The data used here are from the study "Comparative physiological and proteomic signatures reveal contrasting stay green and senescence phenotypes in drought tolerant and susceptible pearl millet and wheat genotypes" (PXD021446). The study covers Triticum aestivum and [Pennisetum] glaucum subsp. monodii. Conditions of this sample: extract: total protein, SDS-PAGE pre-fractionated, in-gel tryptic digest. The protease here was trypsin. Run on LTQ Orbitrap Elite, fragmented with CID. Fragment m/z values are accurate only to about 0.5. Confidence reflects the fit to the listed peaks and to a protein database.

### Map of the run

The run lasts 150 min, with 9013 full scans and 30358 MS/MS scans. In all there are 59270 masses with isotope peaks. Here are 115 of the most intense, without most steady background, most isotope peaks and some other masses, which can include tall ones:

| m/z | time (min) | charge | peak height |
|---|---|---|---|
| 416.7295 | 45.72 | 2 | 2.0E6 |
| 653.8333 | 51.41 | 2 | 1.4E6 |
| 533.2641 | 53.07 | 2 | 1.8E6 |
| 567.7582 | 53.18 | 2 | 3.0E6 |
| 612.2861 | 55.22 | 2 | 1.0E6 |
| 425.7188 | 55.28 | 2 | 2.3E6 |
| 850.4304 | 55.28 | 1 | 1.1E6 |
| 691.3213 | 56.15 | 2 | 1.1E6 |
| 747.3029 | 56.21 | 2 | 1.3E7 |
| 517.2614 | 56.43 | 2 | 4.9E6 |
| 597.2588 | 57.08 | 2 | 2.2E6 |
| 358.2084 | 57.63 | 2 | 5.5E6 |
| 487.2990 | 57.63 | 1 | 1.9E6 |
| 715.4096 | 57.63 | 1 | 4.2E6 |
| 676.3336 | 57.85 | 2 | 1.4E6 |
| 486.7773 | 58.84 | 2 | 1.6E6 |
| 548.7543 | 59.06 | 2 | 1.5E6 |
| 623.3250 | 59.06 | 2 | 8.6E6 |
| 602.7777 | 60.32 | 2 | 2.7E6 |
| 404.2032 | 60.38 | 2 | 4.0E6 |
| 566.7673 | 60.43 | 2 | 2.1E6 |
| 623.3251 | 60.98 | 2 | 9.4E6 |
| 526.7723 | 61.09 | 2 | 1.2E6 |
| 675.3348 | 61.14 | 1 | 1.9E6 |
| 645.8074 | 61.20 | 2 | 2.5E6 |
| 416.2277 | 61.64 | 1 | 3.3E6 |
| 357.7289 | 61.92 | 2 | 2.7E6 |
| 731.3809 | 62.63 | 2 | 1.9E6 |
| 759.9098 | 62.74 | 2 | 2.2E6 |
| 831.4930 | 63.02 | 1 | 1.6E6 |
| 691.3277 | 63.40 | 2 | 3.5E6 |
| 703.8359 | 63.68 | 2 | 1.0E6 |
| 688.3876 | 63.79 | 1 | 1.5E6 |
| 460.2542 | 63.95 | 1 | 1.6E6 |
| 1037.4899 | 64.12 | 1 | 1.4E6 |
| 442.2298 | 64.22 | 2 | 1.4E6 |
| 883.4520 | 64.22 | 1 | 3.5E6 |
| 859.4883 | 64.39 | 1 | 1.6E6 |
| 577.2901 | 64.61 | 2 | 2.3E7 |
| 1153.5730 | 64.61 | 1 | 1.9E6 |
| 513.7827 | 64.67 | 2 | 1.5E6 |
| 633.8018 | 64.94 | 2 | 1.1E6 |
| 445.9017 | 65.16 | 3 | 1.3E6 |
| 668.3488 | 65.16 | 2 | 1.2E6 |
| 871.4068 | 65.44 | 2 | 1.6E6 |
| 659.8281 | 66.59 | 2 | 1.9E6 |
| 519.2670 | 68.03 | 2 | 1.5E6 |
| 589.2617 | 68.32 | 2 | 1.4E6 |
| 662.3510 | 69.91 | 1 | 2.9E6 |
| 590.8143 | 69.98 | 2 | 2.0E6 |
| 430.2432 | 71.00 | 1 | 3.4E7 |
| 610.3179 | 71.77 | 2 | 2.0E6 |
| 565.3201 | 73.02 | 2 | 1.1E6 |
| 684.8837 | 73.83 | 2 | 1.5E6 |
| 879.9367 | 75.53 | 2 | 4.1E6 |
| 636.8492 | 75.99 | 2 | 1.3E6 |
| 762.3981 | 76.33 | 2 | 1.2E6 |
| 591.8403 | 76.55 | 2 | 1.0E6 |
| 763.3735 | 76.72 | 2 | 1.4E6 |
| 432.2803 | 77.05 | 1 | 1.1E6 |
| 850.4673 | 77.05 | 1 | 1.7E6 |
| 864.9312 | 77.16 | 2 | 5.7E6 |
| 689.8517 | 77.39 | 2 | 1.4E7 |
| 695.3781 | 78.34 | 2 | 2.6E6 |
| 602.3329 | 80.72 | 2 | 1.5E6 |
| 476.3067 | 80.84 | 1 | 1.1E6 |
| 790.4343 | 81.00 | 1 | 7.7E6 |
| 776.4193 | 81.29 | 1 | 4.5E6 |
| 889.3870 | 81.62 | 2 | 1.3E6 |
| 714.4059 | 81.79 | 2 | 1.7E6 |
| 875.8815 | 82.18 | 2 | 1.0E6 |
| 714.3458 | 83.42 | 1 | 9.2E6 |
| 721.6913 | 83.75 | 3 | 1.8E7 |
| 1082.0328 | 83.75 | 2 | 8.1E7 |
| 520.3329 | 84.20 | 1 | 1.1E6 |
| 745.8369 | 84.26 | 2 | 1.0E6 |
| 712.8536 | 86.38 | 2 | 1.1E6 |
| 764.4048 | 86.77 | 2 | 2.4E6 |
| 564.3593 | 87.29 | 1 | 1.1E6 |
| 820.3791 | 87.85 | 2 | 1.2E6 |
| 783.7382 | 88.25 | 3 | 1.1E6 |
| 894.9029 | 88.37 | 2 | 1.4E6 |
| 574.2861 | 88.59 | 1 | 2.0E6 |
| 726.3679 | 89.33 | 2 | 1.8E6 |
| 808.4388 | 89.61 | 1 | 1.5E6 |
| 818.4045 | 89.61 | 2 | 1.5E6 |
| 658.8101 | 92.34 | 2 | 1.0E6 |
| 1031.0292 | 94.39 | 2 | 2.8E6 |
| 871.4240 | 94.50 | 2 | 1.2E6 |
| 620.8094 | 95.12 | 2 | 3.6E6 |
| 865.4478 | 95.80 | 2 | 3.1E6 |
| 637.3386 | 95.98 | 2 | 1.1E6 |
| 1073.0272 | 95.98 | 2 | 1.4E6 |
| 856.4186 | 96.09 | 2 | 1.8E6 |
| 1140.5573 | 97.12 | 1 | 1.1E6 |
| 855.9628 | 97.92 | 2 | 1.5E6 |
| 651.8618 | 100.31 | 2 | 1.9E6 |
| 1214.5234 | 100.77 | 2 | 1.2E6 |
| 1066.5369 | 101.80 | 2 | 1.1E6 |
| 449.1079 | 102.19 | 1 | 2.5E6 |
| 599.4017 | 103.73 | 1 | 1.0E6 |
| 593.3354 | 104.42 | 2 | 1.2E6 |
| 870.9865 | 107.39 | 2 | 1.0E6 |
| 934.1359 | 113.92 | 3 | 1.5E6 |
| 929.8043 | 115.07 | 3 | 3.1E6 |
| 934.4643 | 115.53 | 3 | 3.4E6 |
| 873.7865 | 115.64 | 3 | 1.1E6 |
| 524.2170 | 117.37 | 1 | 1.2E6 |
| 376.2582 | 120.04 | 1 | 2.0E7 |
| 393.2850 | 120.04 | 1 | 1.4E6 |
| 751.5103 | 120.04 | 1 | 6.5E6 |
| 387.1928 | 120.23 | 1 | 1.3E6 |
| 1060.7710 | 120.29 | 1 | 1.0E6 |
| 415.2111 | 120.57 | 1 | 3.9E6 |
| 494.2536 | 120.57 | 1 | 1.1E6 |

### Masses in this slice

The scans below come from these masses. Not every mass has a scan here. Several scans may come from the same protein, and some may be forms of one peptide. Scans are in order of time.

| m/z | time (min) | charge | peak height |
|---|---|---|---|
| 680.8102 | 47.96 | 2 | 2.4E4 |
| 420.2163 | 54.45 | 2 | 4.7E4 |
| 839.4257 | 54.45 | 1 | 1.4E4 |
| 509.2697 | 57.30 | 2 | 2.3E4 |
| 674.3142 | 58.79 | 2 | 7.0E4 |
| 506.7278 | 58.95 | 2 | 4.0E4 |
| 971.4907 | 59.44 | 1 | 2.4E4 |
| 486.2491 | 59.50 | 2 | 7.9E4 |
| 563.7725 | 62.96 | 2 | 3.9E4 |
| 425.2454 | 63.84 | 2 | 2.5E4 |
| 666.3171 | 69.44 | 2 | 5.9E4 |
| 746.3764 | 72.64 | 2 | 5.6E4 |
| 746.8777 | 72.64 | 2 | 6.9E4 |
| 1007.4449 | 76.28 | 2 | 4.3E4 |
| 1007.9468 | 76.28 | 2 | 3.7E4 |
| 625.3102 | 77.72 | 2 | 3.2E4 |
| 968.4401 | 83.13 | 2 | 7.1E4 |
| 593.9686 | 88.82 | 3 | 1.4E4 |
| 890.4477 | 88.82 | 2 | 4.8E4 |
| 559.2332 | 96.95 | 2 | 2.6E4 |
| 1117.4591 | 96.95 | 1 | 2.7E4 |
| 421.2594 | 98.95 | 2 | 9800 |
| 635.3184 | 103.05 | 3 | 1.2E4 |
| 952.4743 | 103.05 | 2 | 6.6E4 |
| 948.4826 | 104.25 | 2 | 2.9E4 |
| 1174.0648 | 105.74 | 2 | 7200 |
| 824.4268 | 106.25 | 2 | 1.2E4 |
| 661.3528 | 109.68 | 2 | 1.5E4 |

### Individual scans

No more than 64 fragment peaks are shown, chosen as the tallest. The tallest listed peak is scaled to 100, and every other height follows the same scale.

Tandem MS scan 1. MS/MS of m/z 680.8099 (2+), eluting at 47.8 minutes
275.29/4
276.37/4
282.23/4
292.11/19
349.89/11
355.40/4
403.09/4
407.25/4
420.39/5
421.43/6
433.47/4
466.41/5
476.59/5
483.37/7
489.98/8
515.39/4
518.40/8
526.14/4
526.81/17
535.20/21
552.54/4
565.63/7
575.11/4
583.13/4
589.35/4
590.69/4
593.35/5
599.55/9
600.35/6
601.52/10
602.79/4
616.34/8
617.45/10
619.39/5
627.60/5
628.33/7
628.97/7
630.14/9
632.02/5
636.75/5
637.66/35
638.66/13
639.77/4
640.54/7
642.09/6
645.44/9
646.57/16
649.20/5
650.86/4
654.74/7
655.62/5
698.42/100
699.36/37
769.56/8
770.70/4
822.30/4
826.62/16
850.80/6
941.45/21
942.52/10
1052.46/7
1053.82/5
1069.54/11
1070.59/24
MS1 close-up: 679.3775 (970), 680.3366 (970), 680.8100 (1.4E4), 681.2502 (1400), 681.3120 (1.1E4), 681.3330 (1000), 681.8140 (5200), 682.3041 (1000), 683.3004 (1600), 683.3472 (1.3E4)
Peak annotations: y6 (698.42); y6 isotope (699.36); b4 (535.20); y9 (941.45); b2 (292.11); y8 (826.62); y10 (1069.54); y6 2+ (349.89); y5 (601.52); y9 isotope (942.52); y11 2+ (599.55); b6-H2O (645.44); b4-NH3 (518.40); y7 (769.56); y10-NH3 (1052.46); b3 (420.39); y7 isotope (770.70); b2-NH3 (275.29); b3-NH3 (403.09)
Rank 1: YQQN(deam)GAPPAEER
Probability: 99%
Next best: none close

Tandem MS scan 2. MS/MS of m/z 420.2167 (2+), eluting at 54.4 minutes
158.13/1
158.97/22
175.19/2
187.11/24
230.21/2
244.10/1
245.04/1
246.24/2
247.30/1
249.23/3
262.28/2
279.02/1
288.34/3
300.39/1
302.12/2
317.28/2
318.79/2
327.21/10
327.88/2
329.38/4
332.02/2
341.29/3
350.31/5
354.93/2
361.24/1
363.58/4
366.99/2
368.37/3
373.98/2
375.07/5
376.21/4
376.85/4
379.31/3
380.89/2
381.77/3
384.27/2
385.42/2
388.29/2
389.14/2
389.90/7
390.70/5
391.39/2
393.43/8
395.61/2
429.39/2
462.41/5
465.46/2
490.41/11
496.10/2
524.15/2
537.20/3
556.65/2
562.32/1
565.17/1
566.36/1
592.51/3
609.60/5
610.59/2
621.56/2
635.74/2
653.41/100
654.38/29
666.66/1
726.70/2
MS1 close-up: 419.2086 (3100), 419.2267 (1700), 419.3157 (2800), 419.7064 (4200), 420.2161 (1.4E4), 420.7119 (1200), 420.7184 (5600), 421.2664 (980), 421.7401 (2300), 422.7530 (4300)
Peak annotations: y5 (653.41); y5 isotope (654.38); b2 (187.11); a2 (158.97); y4 (490.41); y5 2+ (327.21); b3 (350.31); b4 (465.46)
Rank 1: SVYDTVR
Probability: 99%
Next best: none close

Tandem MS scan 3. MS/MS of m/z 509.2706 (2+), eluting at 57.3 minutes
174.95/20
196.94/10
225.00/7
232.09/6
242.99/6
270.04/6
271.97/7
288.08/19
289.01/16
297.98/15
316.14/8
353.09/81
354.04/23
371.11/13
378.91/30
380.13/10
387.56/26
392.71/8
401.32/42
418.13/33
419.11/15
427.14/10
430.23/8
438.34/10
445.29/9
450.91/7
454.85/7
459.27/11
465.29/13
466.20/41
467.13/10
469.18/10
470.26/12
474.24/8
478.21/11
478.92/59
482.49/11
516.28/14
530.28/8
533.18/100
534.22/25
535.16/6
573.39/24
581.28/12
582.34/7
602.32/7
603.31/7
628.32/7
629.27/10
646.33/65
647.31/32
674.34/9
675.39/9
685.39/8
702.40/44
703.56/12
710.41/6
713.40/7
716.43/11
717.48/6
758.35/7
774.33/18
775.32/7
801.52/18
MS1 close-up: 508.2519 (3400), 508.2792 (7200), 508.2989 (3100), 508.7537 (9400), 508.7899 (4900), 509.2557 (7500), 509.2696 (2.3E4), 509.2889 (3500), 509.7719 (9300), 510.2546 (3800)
Peak annotations: y5 (702.40); y6 2+ (401.32); y4 (573.39); y1 (174.95); y2 or a3 (288.08); y6 (801.52); y5 isotope (703.56); y3 (459.27); b4-H2O (427.14); b4 (445.29); b3 (316.14); y5-NH3 (685.39); b6-NH3 (713.40)
Rank 1: DTVENK(carb)LR
Probability: 45%
Next best: DTVENK(carb)IR (confidence 45%)

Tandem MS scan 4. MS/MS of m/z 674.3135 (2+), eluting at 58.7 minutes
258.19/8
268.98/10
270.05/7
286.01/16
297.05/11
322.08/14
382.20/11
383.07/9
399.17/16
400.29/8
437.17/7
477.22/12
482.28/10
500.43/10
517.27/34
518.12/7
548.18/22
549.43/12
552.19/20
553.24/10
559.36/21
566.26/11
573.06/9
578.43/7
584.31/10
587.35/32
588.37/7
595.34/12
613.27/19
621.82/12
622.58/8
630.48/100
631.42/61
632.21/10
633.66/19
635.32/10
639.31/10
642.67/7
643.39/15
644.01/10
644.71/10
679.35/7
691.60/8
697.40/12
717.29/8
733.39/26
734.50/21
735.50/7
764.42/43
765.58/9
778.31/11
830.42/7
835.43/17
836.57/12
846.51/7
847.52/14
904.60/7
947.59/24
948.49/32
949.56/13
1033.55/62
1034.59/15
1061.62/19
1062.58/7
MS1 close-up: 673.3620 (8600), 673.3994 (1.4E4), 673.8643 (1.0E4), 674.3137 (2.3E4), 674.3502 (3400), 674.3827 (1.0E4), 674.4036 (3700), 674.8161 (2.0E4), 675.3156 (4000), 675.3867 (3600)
Peak annotations: y9 (1033.55); y6 (764.42); y9 2+ (517.27); y4 (552.19); y7 (835.43); y9 isotope (1034.59); y2 (322.08); b7 (697.40); b3-H2O (297.05); b6-H2O (566.26); b6 (584.31); y6 isotope (765.58); y3 (437.17); b7-H2O (679.35)
Rank 1: EGQPTAIVDDM(ox)R
Probability: 99%
Next best: none close

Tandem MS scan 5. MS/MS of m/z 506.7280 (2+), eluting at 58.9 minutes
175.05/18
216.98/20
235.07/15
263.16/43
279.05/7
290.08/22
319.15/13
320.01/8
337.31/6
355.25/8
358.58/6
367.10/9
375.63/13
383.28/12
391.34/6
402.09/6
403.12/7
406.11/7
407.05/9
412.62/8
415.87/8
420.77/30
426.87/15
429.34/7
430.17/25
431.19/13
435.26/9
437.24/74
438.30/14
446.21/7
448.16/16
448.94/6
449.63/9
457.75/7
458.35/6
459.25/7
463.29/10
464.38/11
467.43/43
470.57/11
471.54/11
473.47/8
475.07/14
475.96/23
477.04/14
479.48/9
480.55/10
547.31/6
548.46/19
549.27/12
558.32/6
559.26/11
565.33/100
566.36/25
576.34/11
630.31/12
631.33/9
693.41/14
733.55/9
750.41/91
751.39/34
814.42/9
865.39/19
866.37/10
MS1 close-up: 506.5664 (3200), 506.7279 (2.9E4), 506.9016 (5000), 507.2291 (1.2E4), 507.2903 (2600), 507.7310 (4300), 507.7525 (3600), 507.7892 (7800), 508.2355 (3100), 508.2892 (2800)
Peak annotations: y4 (565.33); y6 (750.41); y3 (437.24); b2 (263.16); y6 isotope (751.39); b4-H2O (430.17); y4 isotope (566.36); y2 (290.08); y7 (865.39); y1 (175.05); b4 (448.16); a2 (235.07); y5 (693.41); y3 isotope (438.30); b5-NH3 (559.26); b5 (576.34); y7 isotope (866.37); y4-H2O (547.31); b5-H2O (558.32)
Rank 1: FDGQQFDR
Probability: 99%
Next best: none close

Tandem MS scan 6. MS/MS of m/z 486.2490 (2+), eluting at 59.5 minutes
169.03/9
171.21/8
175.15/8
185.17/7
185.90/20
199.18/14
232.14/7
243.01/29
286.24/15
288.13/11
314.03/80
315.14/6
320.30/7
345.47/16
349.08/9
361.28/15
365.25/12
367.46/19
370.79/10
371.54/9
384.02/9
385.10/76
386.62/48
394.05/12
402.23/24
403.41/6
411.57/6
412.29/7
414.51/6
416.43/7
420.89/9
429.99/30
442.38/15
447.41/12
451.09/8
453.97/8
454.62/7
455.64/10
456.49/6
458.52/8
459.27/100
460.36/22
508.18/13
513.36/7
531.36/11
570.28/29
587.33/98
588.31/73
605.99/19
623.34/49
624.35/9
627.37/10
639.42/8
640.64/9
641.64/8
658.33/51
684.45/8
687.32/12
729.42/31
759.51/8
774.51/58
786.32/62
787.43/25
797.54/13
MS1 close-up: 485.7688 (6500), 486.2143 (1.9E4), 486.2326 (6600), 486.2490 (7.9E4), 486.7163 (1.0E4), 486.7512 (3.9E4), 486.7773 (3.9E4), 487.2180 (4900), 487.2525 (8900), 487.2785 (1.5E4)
Peak annotations: y5 (459.27); y6 (587.33); b3 (314.03); b4 (385.10); y7 (658.33); y8 (729.42); b6 (570.28); b2 (243.01); y4 (402.23); y5 isotope (460.36); y8 2+ (365.25); y2 (288.13); b7 (627.37); y1 (175.15); b8 (684.45); b5 (513.36); y4 isotope (403.41)
Rank 1: (ac)-AEAAQGGGLR
Probability: 99%
Next best: none close

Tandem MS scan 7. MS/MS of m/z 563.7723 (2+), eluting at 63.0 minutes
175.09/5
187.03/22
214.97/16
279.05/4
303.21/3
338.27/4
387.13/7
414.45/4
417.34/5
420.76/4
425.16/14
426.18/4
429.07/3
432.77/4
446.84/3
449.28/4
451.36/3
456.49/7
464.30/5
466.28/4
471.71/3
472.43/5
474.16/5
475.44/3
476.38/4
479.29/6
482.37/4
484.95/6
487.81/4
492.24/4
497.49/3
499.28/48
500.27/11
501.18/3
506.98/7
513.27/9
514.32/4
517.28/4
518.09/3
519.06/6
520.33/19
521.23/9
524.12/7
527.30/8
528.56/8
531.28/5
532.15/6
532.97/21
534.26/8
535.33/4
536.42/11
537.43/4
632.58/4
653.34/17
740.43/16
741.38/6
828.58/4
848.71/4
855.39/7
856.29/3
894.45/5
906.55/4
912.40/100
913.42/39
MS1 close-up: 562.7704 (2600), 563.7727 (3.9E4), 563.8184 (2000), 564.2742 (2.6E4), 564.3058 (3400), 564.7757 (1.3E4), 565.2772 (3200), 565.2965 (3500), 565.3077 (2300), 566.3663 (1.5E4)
Peak annotations: y8 (912.40); y8 isotope (913.42); a2 (187.03); y5 (653.34); b2 (214.97); y6 (740.43); y3 (425.16); y9 2+ (513.27); b4 (387.13); y7 (855.39); y6 isotope (741.38); y1 (175.09); b5 (474.16); y8-H2O (894.45); y2 (338.27); y3 isotope (426.18); y7 isotope (856.29)
Rank 1: TLGDSVESYR
Probability: 99%
Next best: none close

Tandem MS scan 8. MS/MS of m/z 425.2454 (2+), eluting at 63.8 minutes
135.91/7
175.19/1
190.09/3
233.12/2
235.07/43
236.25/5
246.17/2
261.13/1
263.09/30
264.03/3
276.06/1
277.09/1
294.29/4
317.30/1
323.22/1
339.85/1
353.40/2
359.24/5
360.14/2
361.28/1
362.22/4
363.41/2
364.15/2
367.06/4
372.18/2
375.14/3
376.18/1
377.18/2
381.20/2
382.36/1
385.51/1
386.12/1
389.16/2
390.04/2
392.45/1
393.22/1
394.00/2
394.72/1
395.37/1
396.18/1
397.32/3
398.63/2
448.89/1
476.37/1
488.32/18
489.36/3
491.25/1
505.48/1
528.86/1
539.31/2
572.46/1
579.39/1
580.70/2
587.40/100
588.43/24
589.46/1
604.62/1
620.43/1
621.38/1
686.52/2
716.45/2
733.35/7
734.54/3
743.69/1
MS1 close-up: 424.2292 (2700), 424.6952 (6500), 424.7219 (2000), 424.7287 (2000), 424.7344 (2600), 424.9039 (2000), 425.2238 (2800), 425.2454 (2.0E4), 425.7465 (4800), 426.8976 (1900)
Peak annotations: y5 (587.40); a2 (235.07); b2 (263.09); y5 isotope (588.43); y4 (488.32); y3 (359.24); b3 (362.22); y5 2+ (294.29); y4 isotope (489.36); y6 (686.52); y2 (246.17); y3 isotope (360.14)
Rank 1: YVVELAR
Probability: 99%
Next best: none close

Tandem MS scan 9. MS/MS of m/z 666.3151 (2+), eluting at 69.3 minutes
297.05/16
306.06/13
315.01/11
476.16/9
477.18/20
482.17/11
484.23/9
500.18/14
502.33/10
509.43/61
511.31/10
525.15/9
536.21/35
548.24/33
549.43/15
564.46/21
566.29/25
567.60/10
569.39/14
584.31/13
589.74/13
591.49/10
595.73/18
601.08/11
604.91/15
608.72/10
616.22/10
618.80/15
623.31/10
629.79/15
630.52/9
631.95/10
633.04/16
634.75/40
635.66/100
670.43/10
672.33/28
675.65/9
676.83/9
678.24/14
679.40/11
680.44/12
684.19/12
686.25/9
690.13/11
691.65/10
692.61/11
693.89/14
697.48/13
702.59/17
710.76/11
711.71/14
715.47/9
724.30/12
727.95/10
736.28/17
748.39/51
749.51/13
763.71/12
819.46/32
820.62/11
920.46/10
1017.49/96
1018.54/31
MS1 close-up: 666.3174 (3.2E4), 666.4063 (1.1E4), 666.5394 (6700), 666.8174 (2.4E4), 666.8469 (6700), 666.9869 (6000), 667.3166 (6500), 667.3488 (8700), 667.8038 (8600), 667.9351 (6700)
Relative to scan 4, the neutral mass is about 16.00 Da lighter. Shared peaks include scan 4's b6. Moved by the same mass: scan 4's y2 to 306.06, y4 to 536.21, y6 to 748.39, y7 to 819.46, y9 to 1017.49.
Peak annotations: y9 (1017.49); y9 2+ (509.43); y6 (748.39); y4 (536.21); y7 (819.46); y9 isotope (1018.54); b6-H2O (566.29); b3-H2O (297.05); b6 (584.31); y2 (306.06); y6 isotope (749.51); y7 isotope (820.62); b3 (315.01); y8 (920.46)
Rank 1: EGQPTAIVDDMR
Probability: 99%
Next best: none close

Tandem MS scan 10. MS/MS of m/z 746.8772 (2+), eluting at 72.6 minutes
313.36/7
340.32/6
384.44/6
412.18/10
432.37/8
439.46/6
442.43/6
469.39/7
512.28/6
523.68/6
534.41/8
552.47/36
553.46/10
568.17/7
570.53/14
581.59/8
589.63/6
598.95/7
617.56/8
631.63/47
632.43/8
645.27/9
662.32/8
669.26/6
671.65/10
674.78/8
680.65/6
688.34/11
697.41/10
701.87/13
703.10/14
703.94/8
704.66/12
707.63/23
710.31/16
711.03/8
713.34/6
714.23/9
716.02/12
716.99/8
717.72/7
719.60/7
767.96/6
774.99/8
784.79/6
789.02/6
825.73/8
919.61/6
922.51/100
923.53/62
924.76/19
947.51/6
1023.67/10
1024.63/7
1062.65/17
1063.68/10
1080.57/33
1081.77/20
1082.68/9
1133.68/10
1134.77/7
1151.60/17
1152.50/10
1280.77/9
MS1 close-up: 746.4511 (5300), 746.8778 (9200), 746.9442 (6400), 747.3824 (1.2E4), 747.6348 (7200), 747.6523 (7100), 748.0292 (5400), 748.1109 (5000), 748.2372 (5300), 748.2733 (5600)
Peak annotations: y8 (922.51); y8 isotope (923.53); y13-H2O 2+ (631.63); b7-H2O (552.47); y10 (1080.57); y10 isotope (1081.77); y11 (1151.60); y6 (710.31); b7 (570.53); b7-H2O isotope (553.46); y11 isotope (1152.50); b5 (412.18); y9 (1023.67); y11-H2O (1133.68); y4 (432.37); y11-H2O isotope (1134.77); a4 (313.36); b6 (469.39); y9 isotope (1024.63); a5 (384.44); y9 2+ (512.28)
Rank 1: VLGAAGTPDYDGLSR at M+1
Probability: 99%
Next best: none close

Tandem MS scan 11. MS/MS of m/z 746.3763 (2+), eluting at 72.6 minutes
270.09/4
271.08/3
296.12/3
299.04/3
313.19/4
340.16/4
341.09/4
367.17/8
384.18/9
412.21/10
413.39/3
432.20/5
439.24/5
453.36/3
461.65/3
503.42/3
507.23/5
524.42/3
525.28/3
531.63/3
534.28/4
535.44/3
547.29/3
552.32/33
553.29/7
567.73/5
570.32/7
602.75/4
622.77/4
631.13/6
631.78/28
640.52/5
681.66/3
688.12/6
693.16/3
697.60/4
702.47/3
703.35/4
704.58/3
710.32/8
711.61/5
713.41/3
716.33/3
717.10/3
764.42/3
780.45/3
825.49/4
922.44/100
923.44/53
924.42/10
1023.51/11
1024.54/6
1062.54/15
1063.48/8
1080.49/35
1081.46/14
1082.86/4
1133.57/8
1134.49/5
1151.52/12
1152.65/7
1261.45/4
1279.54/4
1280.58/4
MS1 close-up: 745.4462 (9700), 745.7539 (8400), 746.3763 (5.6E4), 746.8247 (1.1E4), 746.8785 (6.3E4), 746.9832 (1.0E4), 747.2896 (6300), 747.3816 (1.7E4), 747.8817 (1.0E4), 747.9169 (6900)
Peak annotations: y8 (922.44); y8 isotope (923.44); y10 (1080.49); b7-H2O (552.32); y13-H2O 2+ or y13-NH3 2+ (631.78); y10-H2O (1062.54); y10 isotope (1081.46); y11 (1151.52); y9 (1023.51); b5 (412.21); a5 (384.18); y6 (710.32); y11-H2O (1133.57); b7 (570.32); b7-H2O isotope (553.29); y11 isotope (1152.65); y9 isotope (1024.54); y4 (432.20); y13 (1279.54); y13 isotope (1280.58); a4 (313.19); b3 (270.09); y7 (825.49); y5 (547.29); b5 isotope (413.39); b9-H2O (764.42)
Rank 1: VLGAAGTPDYDGLSR
Probability: 99%
Next best: none close

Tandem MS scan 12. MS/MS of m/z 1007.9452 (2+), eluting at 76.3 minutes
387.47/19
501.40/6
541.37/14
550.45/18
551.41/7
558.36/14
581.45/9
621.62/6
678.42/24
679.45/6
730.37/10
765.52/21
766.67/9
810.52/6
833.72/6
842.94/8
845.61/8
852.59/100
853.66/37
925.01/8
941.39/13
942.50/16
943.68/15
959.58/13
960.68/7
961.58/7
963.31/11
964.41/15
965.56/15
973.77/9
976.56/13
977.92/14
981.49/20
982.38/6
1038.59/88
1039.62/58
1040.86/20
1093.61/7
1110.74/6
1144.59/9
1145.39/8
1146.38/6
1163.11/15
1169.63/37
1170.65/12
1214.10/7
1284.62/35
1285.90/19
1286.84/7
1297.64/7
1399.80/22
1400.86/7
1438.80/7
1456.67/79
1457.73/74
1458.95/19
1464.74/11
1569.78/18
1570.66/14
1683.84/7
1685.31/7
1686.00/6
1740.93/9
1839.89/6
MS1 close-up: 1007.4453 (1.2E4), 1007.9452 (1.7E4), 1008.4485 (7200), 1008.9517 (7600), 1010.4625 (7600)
Peak annotations: y8 (852.59); y10 (1038.59); y14 (1456.67); y14 isotope (1457.73); y10 isotope (1039.62); y8 isotope (853.66); y11 (1169.63); y12 (1284.62); y6 (678.42); y13 (1399.80); y7 (765.52); y9 (981.49); y3 (387.47); y15 (1569.78); y4 (550.45); b5 (558.36); b5-NH3 (541.37); y15 isotope (1570.66); b9 (976.56); y11 isotope (1170.65); b15 (1464.74); b7 (730.37); y7 isotope (766.67); y14-H2O (1438.80); y4 isotope (551.41); y16 (1683.84); y13 isotope (1400.86); y6 isotope (679.45); y5 (621.62); b18 (1839.89); y9 isotope (982.38)
Rank 1: NSENLGDDMGESSGAYIVR at M+1
Probability: 99%
Next best: none close

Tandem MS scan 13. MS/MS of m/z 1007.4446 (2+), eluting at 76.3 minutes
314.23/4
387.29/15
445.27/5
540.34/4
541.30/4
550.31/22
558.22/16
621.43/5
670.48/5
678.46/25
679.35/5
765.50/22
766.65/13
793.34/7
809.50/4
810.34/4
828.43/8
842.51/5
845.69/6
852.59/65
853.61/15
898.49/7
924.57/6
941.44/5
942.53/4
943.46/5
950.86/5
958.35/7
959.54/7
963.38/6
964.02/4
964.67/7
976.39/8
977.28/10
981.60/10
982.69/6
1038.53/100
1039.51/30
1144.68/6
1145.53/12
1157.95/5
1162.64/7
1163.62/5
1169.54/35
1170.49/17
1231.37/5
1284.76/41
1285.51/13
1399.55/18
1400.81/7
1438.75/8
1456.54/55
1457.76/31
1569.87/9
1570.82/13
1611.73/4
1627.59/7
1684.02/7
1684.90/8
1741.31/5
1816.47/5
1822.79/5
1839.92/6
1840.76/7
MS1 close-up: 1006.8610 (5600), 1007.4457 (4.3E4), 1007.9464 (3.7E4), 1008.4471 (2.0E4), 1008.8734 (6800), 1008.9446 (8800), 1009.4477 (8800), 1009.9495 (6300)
Peak annotations: y10 (1038.53); y8 (852.59); y14 (1456.54); y12 (1284.76); y11 (1169.54); y10 isotope (1039.51); y6 (678.46); y4 (550.31); y7 (765.50); y13 (1399.55); y11 isotope (1170.49); b5 (558.22); y8 isotope (853.61); y3 (387.29); y7 isotope (766.65); b11-NH3 (1145.53); y9 (981.60); y15 (1569.87); b8-NH3 (828.43); y14-H2O (1438.75); b9 (976.39); b16 (1627.59); b9-NH3 (959.54); b11 (1162.64); b18 isotope (1840.76); b9-H2O (958.35); b18 (1839.92); y9 isotope (982.69); y9-H2O (963.38); y6 isotope (679.35); y5 (621.43); b12-H2O (1231.37); y16 2+ (842.51); b11 isotope (1163.62); b18-NH3 (1822.79); b4 (445.27); b5-NH3 (541.30); b3-NH3 (314.23); b5-H2O (540.34)
Rank 1: NSENLGDDMGESSGAYIVR
Probability: 99%
Next best: none close

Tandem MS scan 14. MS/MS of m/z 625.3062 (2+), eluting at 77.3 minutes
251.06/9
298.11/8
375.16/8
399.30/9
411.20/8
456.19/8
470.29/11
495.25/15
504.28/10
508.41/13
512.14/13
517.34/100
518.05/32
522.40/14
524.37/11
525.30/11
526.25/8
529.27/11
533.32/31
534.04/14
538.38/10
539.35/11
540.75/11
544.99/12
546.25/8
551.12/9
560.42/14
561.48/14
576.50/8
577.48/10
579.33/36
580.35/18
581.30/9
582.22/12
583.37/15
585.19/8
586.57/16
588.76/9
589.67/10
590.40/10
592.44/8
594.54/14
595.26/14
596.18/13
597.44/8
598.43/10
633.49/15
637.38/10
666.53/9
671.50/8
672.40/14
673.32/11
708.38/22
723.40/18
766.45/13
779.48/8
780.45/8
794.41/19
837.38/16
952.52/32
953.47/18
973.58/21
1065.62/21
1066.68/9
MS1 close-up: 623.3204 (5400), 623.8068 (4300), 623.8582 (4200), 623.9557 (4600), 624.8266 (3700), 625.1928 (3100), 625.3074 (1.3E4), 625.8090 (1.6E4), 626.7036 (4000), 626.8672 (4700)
Peak annotations: y5 (579.33); y8 (952.52); y9 2+ (533.32); y6 (708.38); y9 (1065.62); y5 isotope (580.35); y8 isotope (953.47); y7 (837.38); y4 (522.40); y9 isotope (1066.68); y3 (375.16); b6 (671.50); b3 (298.11)
Rank 1: ALLDEEGFEAR
Probability: 99%
Next best: none close

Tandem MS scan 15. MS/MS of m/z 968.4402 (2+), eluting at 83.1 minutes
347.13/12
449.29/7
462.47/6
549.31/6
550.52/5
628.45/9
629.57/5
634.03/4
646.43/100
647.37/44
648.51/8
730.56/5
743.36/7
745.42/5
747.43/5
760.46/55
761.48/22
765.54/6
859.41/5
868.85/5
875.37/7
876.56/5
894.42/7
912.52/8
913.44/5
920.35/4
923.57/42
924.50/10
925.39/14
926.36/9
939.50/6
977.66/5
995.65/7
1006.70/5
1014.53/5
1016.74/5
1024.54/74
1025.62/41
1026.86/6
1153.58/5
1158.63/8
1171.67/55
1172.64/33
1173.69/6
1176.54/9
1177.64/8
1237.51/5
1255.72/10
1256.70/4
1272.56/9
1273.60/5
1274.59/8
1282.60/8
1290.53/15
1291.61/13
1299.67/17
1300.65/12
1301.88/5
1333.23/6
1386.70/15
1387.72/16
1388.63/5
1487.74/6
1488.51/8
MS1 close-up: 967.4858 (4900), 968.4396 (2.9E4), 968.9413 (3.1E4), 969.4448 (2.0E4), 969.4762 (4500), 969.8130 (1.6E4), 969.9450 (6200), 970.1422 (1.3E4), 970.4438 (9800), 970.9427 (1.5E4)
Peak annotations: y6 (646.43); y9 (1024.54); y7 (760.46); y10 (1171.67); y6 isotope (647.37); y8 (923.57); y9 isotope (1025.62); y10 isotope (1172.64); y7 isotope (761.48); y11 (1299.67); b12 (1387.72); b11 (1290.53); y12 (1386.70); b11 isotope (1291.61); y3 (347.13); y11 isotope (1300.65); y8 isotope (924.50); b10 (1176.54); y6-H2O (628.45); b11-H2O (1272.56); b10 isotope (1177.64); y11-NH3 (1282.60); b10-H2O (1158.63); b8 (912.52); b4 (449.29); b9-H2O (995.65); b8-H2O (894.42); y7-NH3 (743.36); y5 (549.31); y13 (1487.74); b7 (765.54); b8 isotope (913.44); b12 isotope (1388.63); b7-H2O (747.43); y10-H2O (1153.58)
Rank 1: YGLDTSQFTYNPSDATR
Probability: 99%
Next best: none close

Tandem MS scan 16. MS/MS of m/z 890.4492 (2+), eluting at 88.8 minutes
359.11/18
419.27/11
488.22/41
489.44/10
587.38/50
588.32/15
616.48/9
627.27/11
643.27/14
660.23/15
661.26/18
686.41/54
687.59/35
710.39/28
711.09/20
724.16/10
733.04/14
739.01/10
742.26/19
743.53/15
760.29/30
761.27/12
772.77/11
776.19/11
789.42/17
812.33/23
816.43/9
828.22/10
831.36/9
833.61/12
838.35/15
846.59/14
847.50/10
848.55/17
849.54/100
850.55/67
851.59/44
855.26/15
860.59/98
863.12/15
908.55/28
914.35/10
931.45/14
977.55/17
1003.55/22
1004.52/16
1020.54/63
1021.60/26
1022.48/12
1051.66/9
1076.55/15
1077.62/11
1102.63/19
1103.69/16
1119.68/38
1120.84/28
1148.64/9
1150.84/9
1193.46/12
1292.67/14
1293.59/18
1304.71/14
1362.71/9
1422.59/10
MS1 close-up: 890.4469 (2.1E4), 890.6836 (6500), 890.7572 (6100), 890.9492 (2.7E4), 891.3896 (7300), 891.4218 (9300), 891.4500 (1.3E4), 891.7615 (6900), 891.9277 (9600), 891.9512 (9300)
Relative to scan 8, the neutral mass is about 930.41 Da heavier. The peaks in common include that scan's y3, y4, y5 and y6. Shifted by that mass: scan 8's b2 to 1193.46 (b11 here), b3 to 1292.67 (b12 here).
Peak annotations: y7 (849.54); y7 isotope (850.55); y8 (1020.54); y6 (686.41); y5 (587.38); y4 (488.22); y9 (1119.68); b8 (760.29); y9 isotope (1120.84); y8 isotope (1021.60); y8-NH3 (1003.55); b8-H2O (742.26); y9-NH3 (1102.63); y3 (359.11); b7 (661.26); y14 2+ (789.42); y8-NH3 isotope (1004.52); y9-NH3 isotope (1103.69); b10-H2O (1076.55); y5 isotope (588.32); b7-H2O (643.27); y11 (1304.71); b9 (931.45); b12 (1292.67); b11 (1193.46); b8 isotope (761.27); b4 (419.27); b10-H2O isotope (1077.62); b9-NH3 (914.35)
Rank 1: DSDTGGQVK(carb)YVVELAR
Probability: 90%
Next best: none close

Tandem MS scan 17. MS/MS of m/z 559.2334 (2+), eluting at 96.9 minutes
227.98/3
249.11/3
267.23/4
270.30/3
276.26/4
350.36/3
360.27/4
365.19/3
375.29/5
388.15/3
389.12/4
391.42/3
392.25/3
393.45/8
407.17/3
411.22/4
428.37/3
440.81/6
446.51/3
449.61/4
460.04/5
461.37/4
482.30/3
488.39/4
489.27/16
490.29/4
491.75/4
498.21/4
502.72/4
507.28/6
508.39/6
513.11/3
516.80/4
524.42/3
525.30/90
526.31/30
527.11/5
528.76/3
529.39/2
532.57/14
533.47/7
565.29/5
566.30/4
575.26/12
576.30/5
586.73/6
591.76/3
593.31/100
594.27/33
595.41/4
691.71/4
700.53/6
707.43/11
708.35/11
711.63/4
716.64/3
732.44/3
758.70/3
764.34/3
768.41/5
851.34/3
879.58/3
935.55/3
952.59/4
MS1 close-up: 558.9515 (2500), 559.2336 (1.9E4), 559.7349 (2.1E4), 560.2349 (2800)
Peak annotations: b5 (593.31); y5 (525.30); b5 isotope (594.27); y5 isotope (526.31); b5-H2O (575.26); b6 (707.43); y5-H2O (507.28); b5-H2O isotope (576.30); y7 (768.41); b4-H2O (389.12); y4 (411.22); y2 (267.23); b7 (764.34); b4 (407.17); b8 (851.34)
Rank 1: SDFGWNGSTF
Probability: 99%
Next best: none close

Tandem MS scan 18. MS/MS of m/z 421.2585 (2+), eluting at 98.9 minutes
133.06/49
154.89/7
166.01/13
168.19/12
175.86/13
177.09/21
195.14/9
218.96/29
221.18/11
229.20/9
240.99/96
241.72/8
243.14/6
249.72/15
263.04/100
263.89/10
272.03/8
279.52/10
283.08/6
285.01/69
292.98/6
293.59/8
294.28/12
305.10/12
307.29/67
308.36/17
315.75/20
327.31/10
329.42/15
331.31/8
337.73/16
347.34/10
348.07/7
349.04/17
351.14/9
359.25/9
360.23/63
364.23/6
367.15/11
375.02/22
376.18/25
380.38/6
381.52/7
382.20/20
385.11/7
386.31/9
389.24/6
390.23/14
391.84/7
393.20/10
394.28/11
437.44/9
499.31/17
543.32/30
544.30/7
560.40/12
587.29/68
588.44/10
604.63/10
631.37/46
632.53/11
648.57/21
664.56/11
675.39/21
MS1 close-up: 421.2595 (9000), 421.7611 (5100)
Peak annotations: no ion series assigned
Rank 1: unidentified

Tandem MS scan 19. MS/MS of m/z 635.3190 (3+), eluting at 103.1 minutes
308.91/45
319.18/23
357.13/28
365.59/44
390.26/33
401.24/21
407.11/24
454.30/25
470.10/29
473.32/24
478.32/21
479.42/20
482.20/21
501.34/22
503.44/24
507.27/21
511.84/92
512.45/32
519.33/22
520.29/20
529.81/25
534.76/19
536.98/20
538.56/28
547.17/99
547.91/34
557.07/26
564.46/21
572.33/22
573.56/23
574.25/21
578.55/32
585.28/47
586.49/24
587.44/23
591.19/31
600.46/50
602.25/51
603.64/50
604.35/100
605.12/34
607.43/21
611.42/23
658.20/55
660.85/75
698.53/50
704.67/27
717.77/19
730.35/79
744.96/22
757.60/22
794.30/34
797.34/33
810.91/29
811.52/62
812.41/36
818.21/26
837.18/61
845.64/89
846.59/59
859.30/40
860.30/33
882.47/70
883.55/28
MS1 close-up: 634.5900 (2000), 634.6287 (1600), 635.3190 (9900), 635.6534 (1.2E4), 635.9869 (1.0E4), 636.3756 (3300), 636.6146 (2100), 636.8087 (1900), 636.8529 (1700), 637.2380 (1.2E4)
Peak annotations: y10 2+ (547.17); y9 2+ (511.84); y16 2+ (845.64); y7 (730.35); b9 (882.47); b8 (811.52); b16 2+ (837.18); b6 (585.28); y8 (859.30); b8 isotope (812.41); y4 (390.26); b9 isotope (883.55); y3 (319.18); y5 (519.33); b4 (401.24)
Rank 1: DVADALLLAYENPEASGR
Probability: 99%
Next best: none close

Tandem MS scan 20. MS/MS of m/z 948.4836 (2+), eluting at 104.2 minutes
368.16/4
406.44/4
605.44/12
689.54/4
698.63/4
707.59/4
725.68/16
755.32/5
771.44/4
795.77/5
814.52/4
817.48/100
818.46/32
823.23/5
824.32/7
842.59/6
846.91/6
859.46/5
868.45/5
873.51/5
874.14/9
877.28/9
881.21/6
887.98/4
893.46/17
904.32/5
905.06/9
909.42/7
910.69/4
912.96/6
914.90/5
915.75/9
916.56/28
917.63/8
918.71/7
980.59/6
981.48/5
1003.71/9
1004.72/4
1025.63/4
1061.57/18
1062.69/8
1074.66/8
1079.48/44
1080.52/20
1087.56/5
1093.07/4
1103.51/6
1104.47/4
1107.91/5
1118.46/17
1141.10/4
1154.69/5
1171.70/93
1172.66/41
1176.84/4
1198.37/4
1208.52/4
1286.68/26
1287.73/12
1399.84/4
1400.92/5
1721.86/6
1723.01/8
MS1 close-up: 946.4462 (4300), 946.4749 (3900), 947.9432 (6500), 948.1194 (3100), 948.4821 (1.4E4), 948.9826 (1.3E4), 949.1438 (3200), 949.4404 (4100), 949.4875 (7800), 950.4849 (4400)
Peak annotations: y7 (817.48); y11 (1171.70); b10 (1079.48); y11 isotope (1172.66); y7 isotope (818.46); y8 (916.56); y12 (1286.68); b10 isotope (1080.52); b10-H2O (1061.57); b8 (893.46); y5 (605.44); y12 isotope (1287.73); y9 (1003.71); y8 isotope (917.63); b16 isotope (1723.01); y10 (1074.66); b10-H2O isotope (1062.69); b9 (980.59); b16 (1721.86); y11-NH3 (1154.69); y13 isotope (1400.92); y13 (1399.84); y9 isotope (1004.72); b3 (368.16)
Rank 1: GFYELDPASVPDAFLVR
Probability: 99%
Next best: none close

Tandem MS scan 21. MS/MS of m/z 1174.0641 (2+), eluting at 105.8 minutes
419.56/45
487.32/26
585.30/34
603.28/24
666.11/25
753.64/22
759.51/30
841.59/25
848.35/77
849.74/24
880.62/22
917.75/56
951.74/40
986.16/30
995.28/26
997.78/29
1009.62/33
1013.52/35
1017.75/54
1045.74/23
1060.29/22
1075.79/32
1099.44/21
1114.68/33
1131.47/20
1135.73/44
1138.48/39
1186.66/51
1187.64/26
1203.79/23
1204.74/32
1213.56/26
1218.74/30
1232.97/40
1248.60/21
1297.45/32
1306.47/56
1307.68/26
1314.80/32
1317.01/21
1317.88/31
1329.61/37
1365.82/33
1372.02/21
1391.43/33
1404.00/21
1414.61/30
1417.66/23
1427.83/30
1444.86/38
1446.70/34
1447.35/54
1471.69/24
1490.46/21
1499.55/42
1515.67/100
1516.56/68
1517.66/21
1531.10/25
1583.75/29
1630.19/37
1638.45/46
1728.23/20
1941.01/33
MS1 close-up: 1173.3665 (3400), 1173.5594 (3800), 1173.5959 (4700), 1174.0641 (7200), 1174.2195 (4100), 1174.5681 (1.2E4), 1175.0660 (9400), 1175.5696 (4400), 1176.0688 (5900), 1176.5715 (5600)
Peak annotations: y14 (1515.67); y8 (848.35); y14 isotope (1516.56); b14 (1499.55); y13 (1444.86); b5-H2O (487.32); b6-NH3 (603.28); a14 (1471.69); y11 (1203.79)
Rank 1: SGNMDDVIAQIQNLSTEDALGR
Probability: 90%
Next best: none close

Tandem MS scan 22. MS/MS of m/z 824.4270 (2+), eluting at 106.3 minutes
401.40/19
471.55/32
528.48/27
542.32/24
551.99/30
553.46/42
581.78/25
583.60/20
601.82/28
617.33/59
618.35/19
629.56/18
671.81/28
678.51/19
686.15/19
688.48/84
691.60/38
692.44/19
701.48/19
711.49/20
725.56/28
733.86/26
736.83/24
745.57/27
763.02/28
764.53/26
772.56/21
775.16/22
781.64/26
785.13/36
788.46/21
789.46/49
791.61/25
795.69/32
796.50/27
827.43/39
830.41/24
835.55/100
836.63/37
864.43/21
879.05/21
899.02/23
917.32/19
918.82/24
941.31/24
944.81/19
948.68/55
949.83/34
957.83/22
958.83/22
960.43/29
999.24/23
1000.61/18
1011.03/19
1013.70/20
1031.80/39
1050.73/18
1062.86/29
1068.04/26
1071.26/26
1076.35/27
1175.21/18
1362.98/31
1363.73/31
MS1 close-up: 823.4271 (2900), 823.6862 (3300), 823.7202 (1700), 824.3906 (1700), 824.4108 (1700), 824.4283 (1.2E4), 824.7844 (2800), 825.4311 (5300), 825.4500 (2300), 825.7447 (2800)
Peak annotations: y9 (835.55); y8 (688.48); y7 (617.33); y10 (948.68); b5-H2O (553.46); b9 (1031.80); y9 isotope (836.63); y10 isotope (949.83); y14 (1362.98); b8 (960.43); y6-H2O (542.32); y15 2+ (775.16); b9-H2O (1013.70); y7 isotope (618.35)
Rank 1: VWGLDELFAGSVAGAR
Probability: 90%
Next best: none close

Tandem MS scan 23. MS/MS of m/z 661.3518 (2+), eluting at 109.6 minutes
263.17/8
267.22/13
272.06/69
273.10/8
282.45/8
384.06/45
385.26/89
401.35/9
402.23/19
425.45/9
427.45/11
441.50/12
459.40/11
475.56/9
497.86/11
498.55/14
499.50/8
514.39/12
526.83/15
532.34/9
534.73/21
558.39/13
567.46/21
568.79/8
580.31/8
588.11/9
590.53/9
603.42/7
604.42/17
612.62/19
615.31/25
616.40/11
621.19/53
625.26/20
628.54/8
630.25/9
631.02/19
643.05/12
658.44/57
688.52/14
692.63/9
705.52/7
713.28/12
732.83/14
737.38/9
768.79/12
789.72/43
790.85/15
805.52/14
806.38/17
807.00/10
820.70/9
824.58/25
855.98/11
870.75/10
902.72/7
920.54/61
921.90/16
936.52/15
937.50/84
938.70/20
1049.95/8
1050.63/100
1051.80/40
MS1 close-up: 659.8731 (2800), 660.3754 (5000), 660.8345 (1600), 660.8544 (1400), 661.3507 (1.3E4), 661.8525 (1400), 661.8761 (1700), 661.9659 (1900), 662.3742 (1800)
Peak annotations: b10 (1050.63); y3 (385.26); b9 (937.50); y2 (272.06); y8 (920.54); y7 (789.72); b10 isotope (1051.80); b9 isotope (938.70); b4 (402.23); y11 2+ (604.42); b8-H2O (806.38); y7 isotope (790.85); y5-NH3 (628.54); y8-H2O (902.72)
Rank 1: (carb)-ATSVMGSFLLPR
Probability: 90%
Next best: none close

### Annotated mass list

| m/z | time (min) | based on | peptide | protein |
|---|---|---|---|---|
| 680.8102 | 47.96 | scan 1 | YQQN(deam)GAPPAEER | Tobamovirus multiplication protein 2A (A0A3B5XXP0) |
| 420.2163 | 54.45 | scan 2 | SVYDTVR | alanine--glyoxylate transaminase (A0A3B6JMH8) |
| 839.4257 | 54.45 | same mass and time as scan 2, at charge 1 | SVYDTVR | alanine--glyoxylate transaminase (A0A3B6JMH8) |
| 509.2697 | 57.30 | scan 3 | DTVENK(carb)LR (I or L uncertain) | NAD-dependent epimerase/dehydratase domain-containing protein (A0A3B6TVK6) |
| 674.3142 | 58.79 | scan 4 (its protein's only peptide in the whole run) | EGQPTAIVDDM(ox)R | Eukaryotic translation initiation factor 6 (W5C7G6) (rests on one peptide) |
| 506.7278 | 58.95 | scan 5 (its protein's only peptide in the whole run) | FDGQQFDR | Late embryogenesis abundant protein LEA-2 subgroup domain-containing protein (A0A9R1E2Q0) (rests on one peptide) |
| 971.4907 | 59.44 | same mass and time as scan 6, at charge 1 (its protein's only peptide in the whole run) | (ac)-AEAAQGGGLR | Cysteine proteinase inhibitor (A0A3B5ZXR6) (rests on one peptide) |
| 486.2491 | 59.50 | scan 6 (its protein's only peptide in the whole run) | (ac)-AEAAQGGGLR | Cysteine proteinase inhibitor (A0A3B5ZXR6) (rests on one peptide) |
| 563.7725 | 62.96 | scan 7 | TLGDSVESYR | NAD-dependent epimerase/dehydratase domain-containing protein (A0A3B6TVK6) |
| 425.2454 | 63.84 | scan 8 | YVVELAR | Sucrose-phosphate synthase (A0A9R0G5D4) |
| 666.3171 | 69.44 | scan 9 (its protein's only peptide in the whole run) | EGQPTAIVDDMR | Eukaryotic translation initiation factor 6 (W5C7G6) (rests on one peptide) |
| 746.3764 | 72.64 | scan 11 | VLGAAGTPDYDGLSR | Cytochrome P450 (A0A9R1IMH6) |
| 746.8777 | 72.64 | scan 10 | VLGAAGTPDYDGLSR at M+1 | Cytochrome P450 (A0A9R1IMH6) |
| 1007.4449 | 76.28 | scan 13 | NSENLGDDMGESSGAYIVR | Sucrose-phosphate synthase (A0A9R0G5D4) |
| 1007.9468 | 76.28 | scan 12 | NSENLGDDMGESSGAYIVR at M+1 | Sucrose-phosphate synthase (A0A9R0G5D4) |
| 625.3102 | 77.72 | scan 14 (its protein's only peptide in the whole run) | ALLDEEGFEAR | Glycosyltransferase (A0A9R1F3W6) (rests on one peptide) |
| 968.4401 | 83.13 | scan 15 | YGLDTSQFTYNPSDATR | Tobamovirus multiplication protein 2A (A0A3B5XXP0) |
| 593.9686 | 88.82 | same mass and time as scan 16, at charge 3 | DSDTGGQVK(carb)YVVELAR | Sucrose-phosphate synthase (A0A9R0G5D4) |
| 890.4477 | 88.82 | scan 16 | DSDTGGQVK(carb)YVVELAR | Sucrose-phosphate synthase (A0A9R0G5D4) |
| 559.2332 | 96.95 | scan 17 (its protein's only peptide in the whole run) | SDFGWNGSTF | Macrophage migration inhibitory factor homolog (A0A9R1KSJ6) (rests on one peptide) |
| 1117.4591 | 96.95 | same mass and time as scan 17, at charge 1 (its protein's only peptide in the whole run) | SDFGWNGSTF | Macrophage migration inhibitory factor homolog (A0A9R1KSJ6) (rests on one peptide) |
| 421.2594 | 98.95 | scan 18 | unknown | - |
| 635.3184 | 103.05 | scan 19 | DVADALLLAYENPEASGR | NAD-dependent epimerase/dehydratase domain-containing protein (A0A3B6TVK6) |
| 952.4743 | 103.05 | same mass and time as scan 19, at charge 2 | DVADALLLAYENPEASGR | NAD-dependent epimerase/dehydratase domain-containing protein (A0A3B6TVK6) |
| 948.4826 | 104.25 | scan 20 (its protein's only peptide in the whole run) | GFYELDPASVPDAFLVR | J domain-containing protein (W5D1F6) (rests on one peptide) |
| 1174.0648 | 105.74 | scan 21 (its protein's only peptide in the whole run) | SGNMDDVIAQIQNLSTEDALGR | ATG7c (rests on one peptide) |
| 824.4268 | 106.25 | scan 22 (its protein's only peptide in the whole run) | VWGLDELFAGSVAGAR | Inositol polyphosphate-related phosphatase domain-containing protein (A0A3B6REQ4) (rests on one peptide) |
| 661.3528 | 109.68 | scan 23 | (carb)-ATSVMGSFLLPR | Cytochrome P450 (A0A9R1IMH6) |

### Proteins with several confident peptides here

- Scans 1 and 15: 2 peptides of Tobamovirus multiplication protein 2A (LOC123043793, A0A3B5XXP0, Triticum aestivum). These scans cover residues 251-279 of its 285 residues.
- Scans 3, 7 and 19: 3 peptides of NAD-dependent epimerase/dehydratase domain-containing protein (LOC123164002, A0A3B6TVK6, Triticum aestivum). These scans cover residues 219-226, 233-250 and 307-316 of its 322 residues.
- Scans 8, 12, 13 and 16: 3 peptides of Sucrose-phosphate synthase (CFC21_038937, A0A9R0G5D4, Triticum aestivum). These scans cover residues 211-226 and 264-282 of its 1076 residues.
- Scans 10, 11 and 23: 2 peptides of Cytochrome P450 (CFC21_004619, A0A9R1IMH6, Triticum aestivum). These scans cover residues 2-13 and 372-386 of its 533 residues.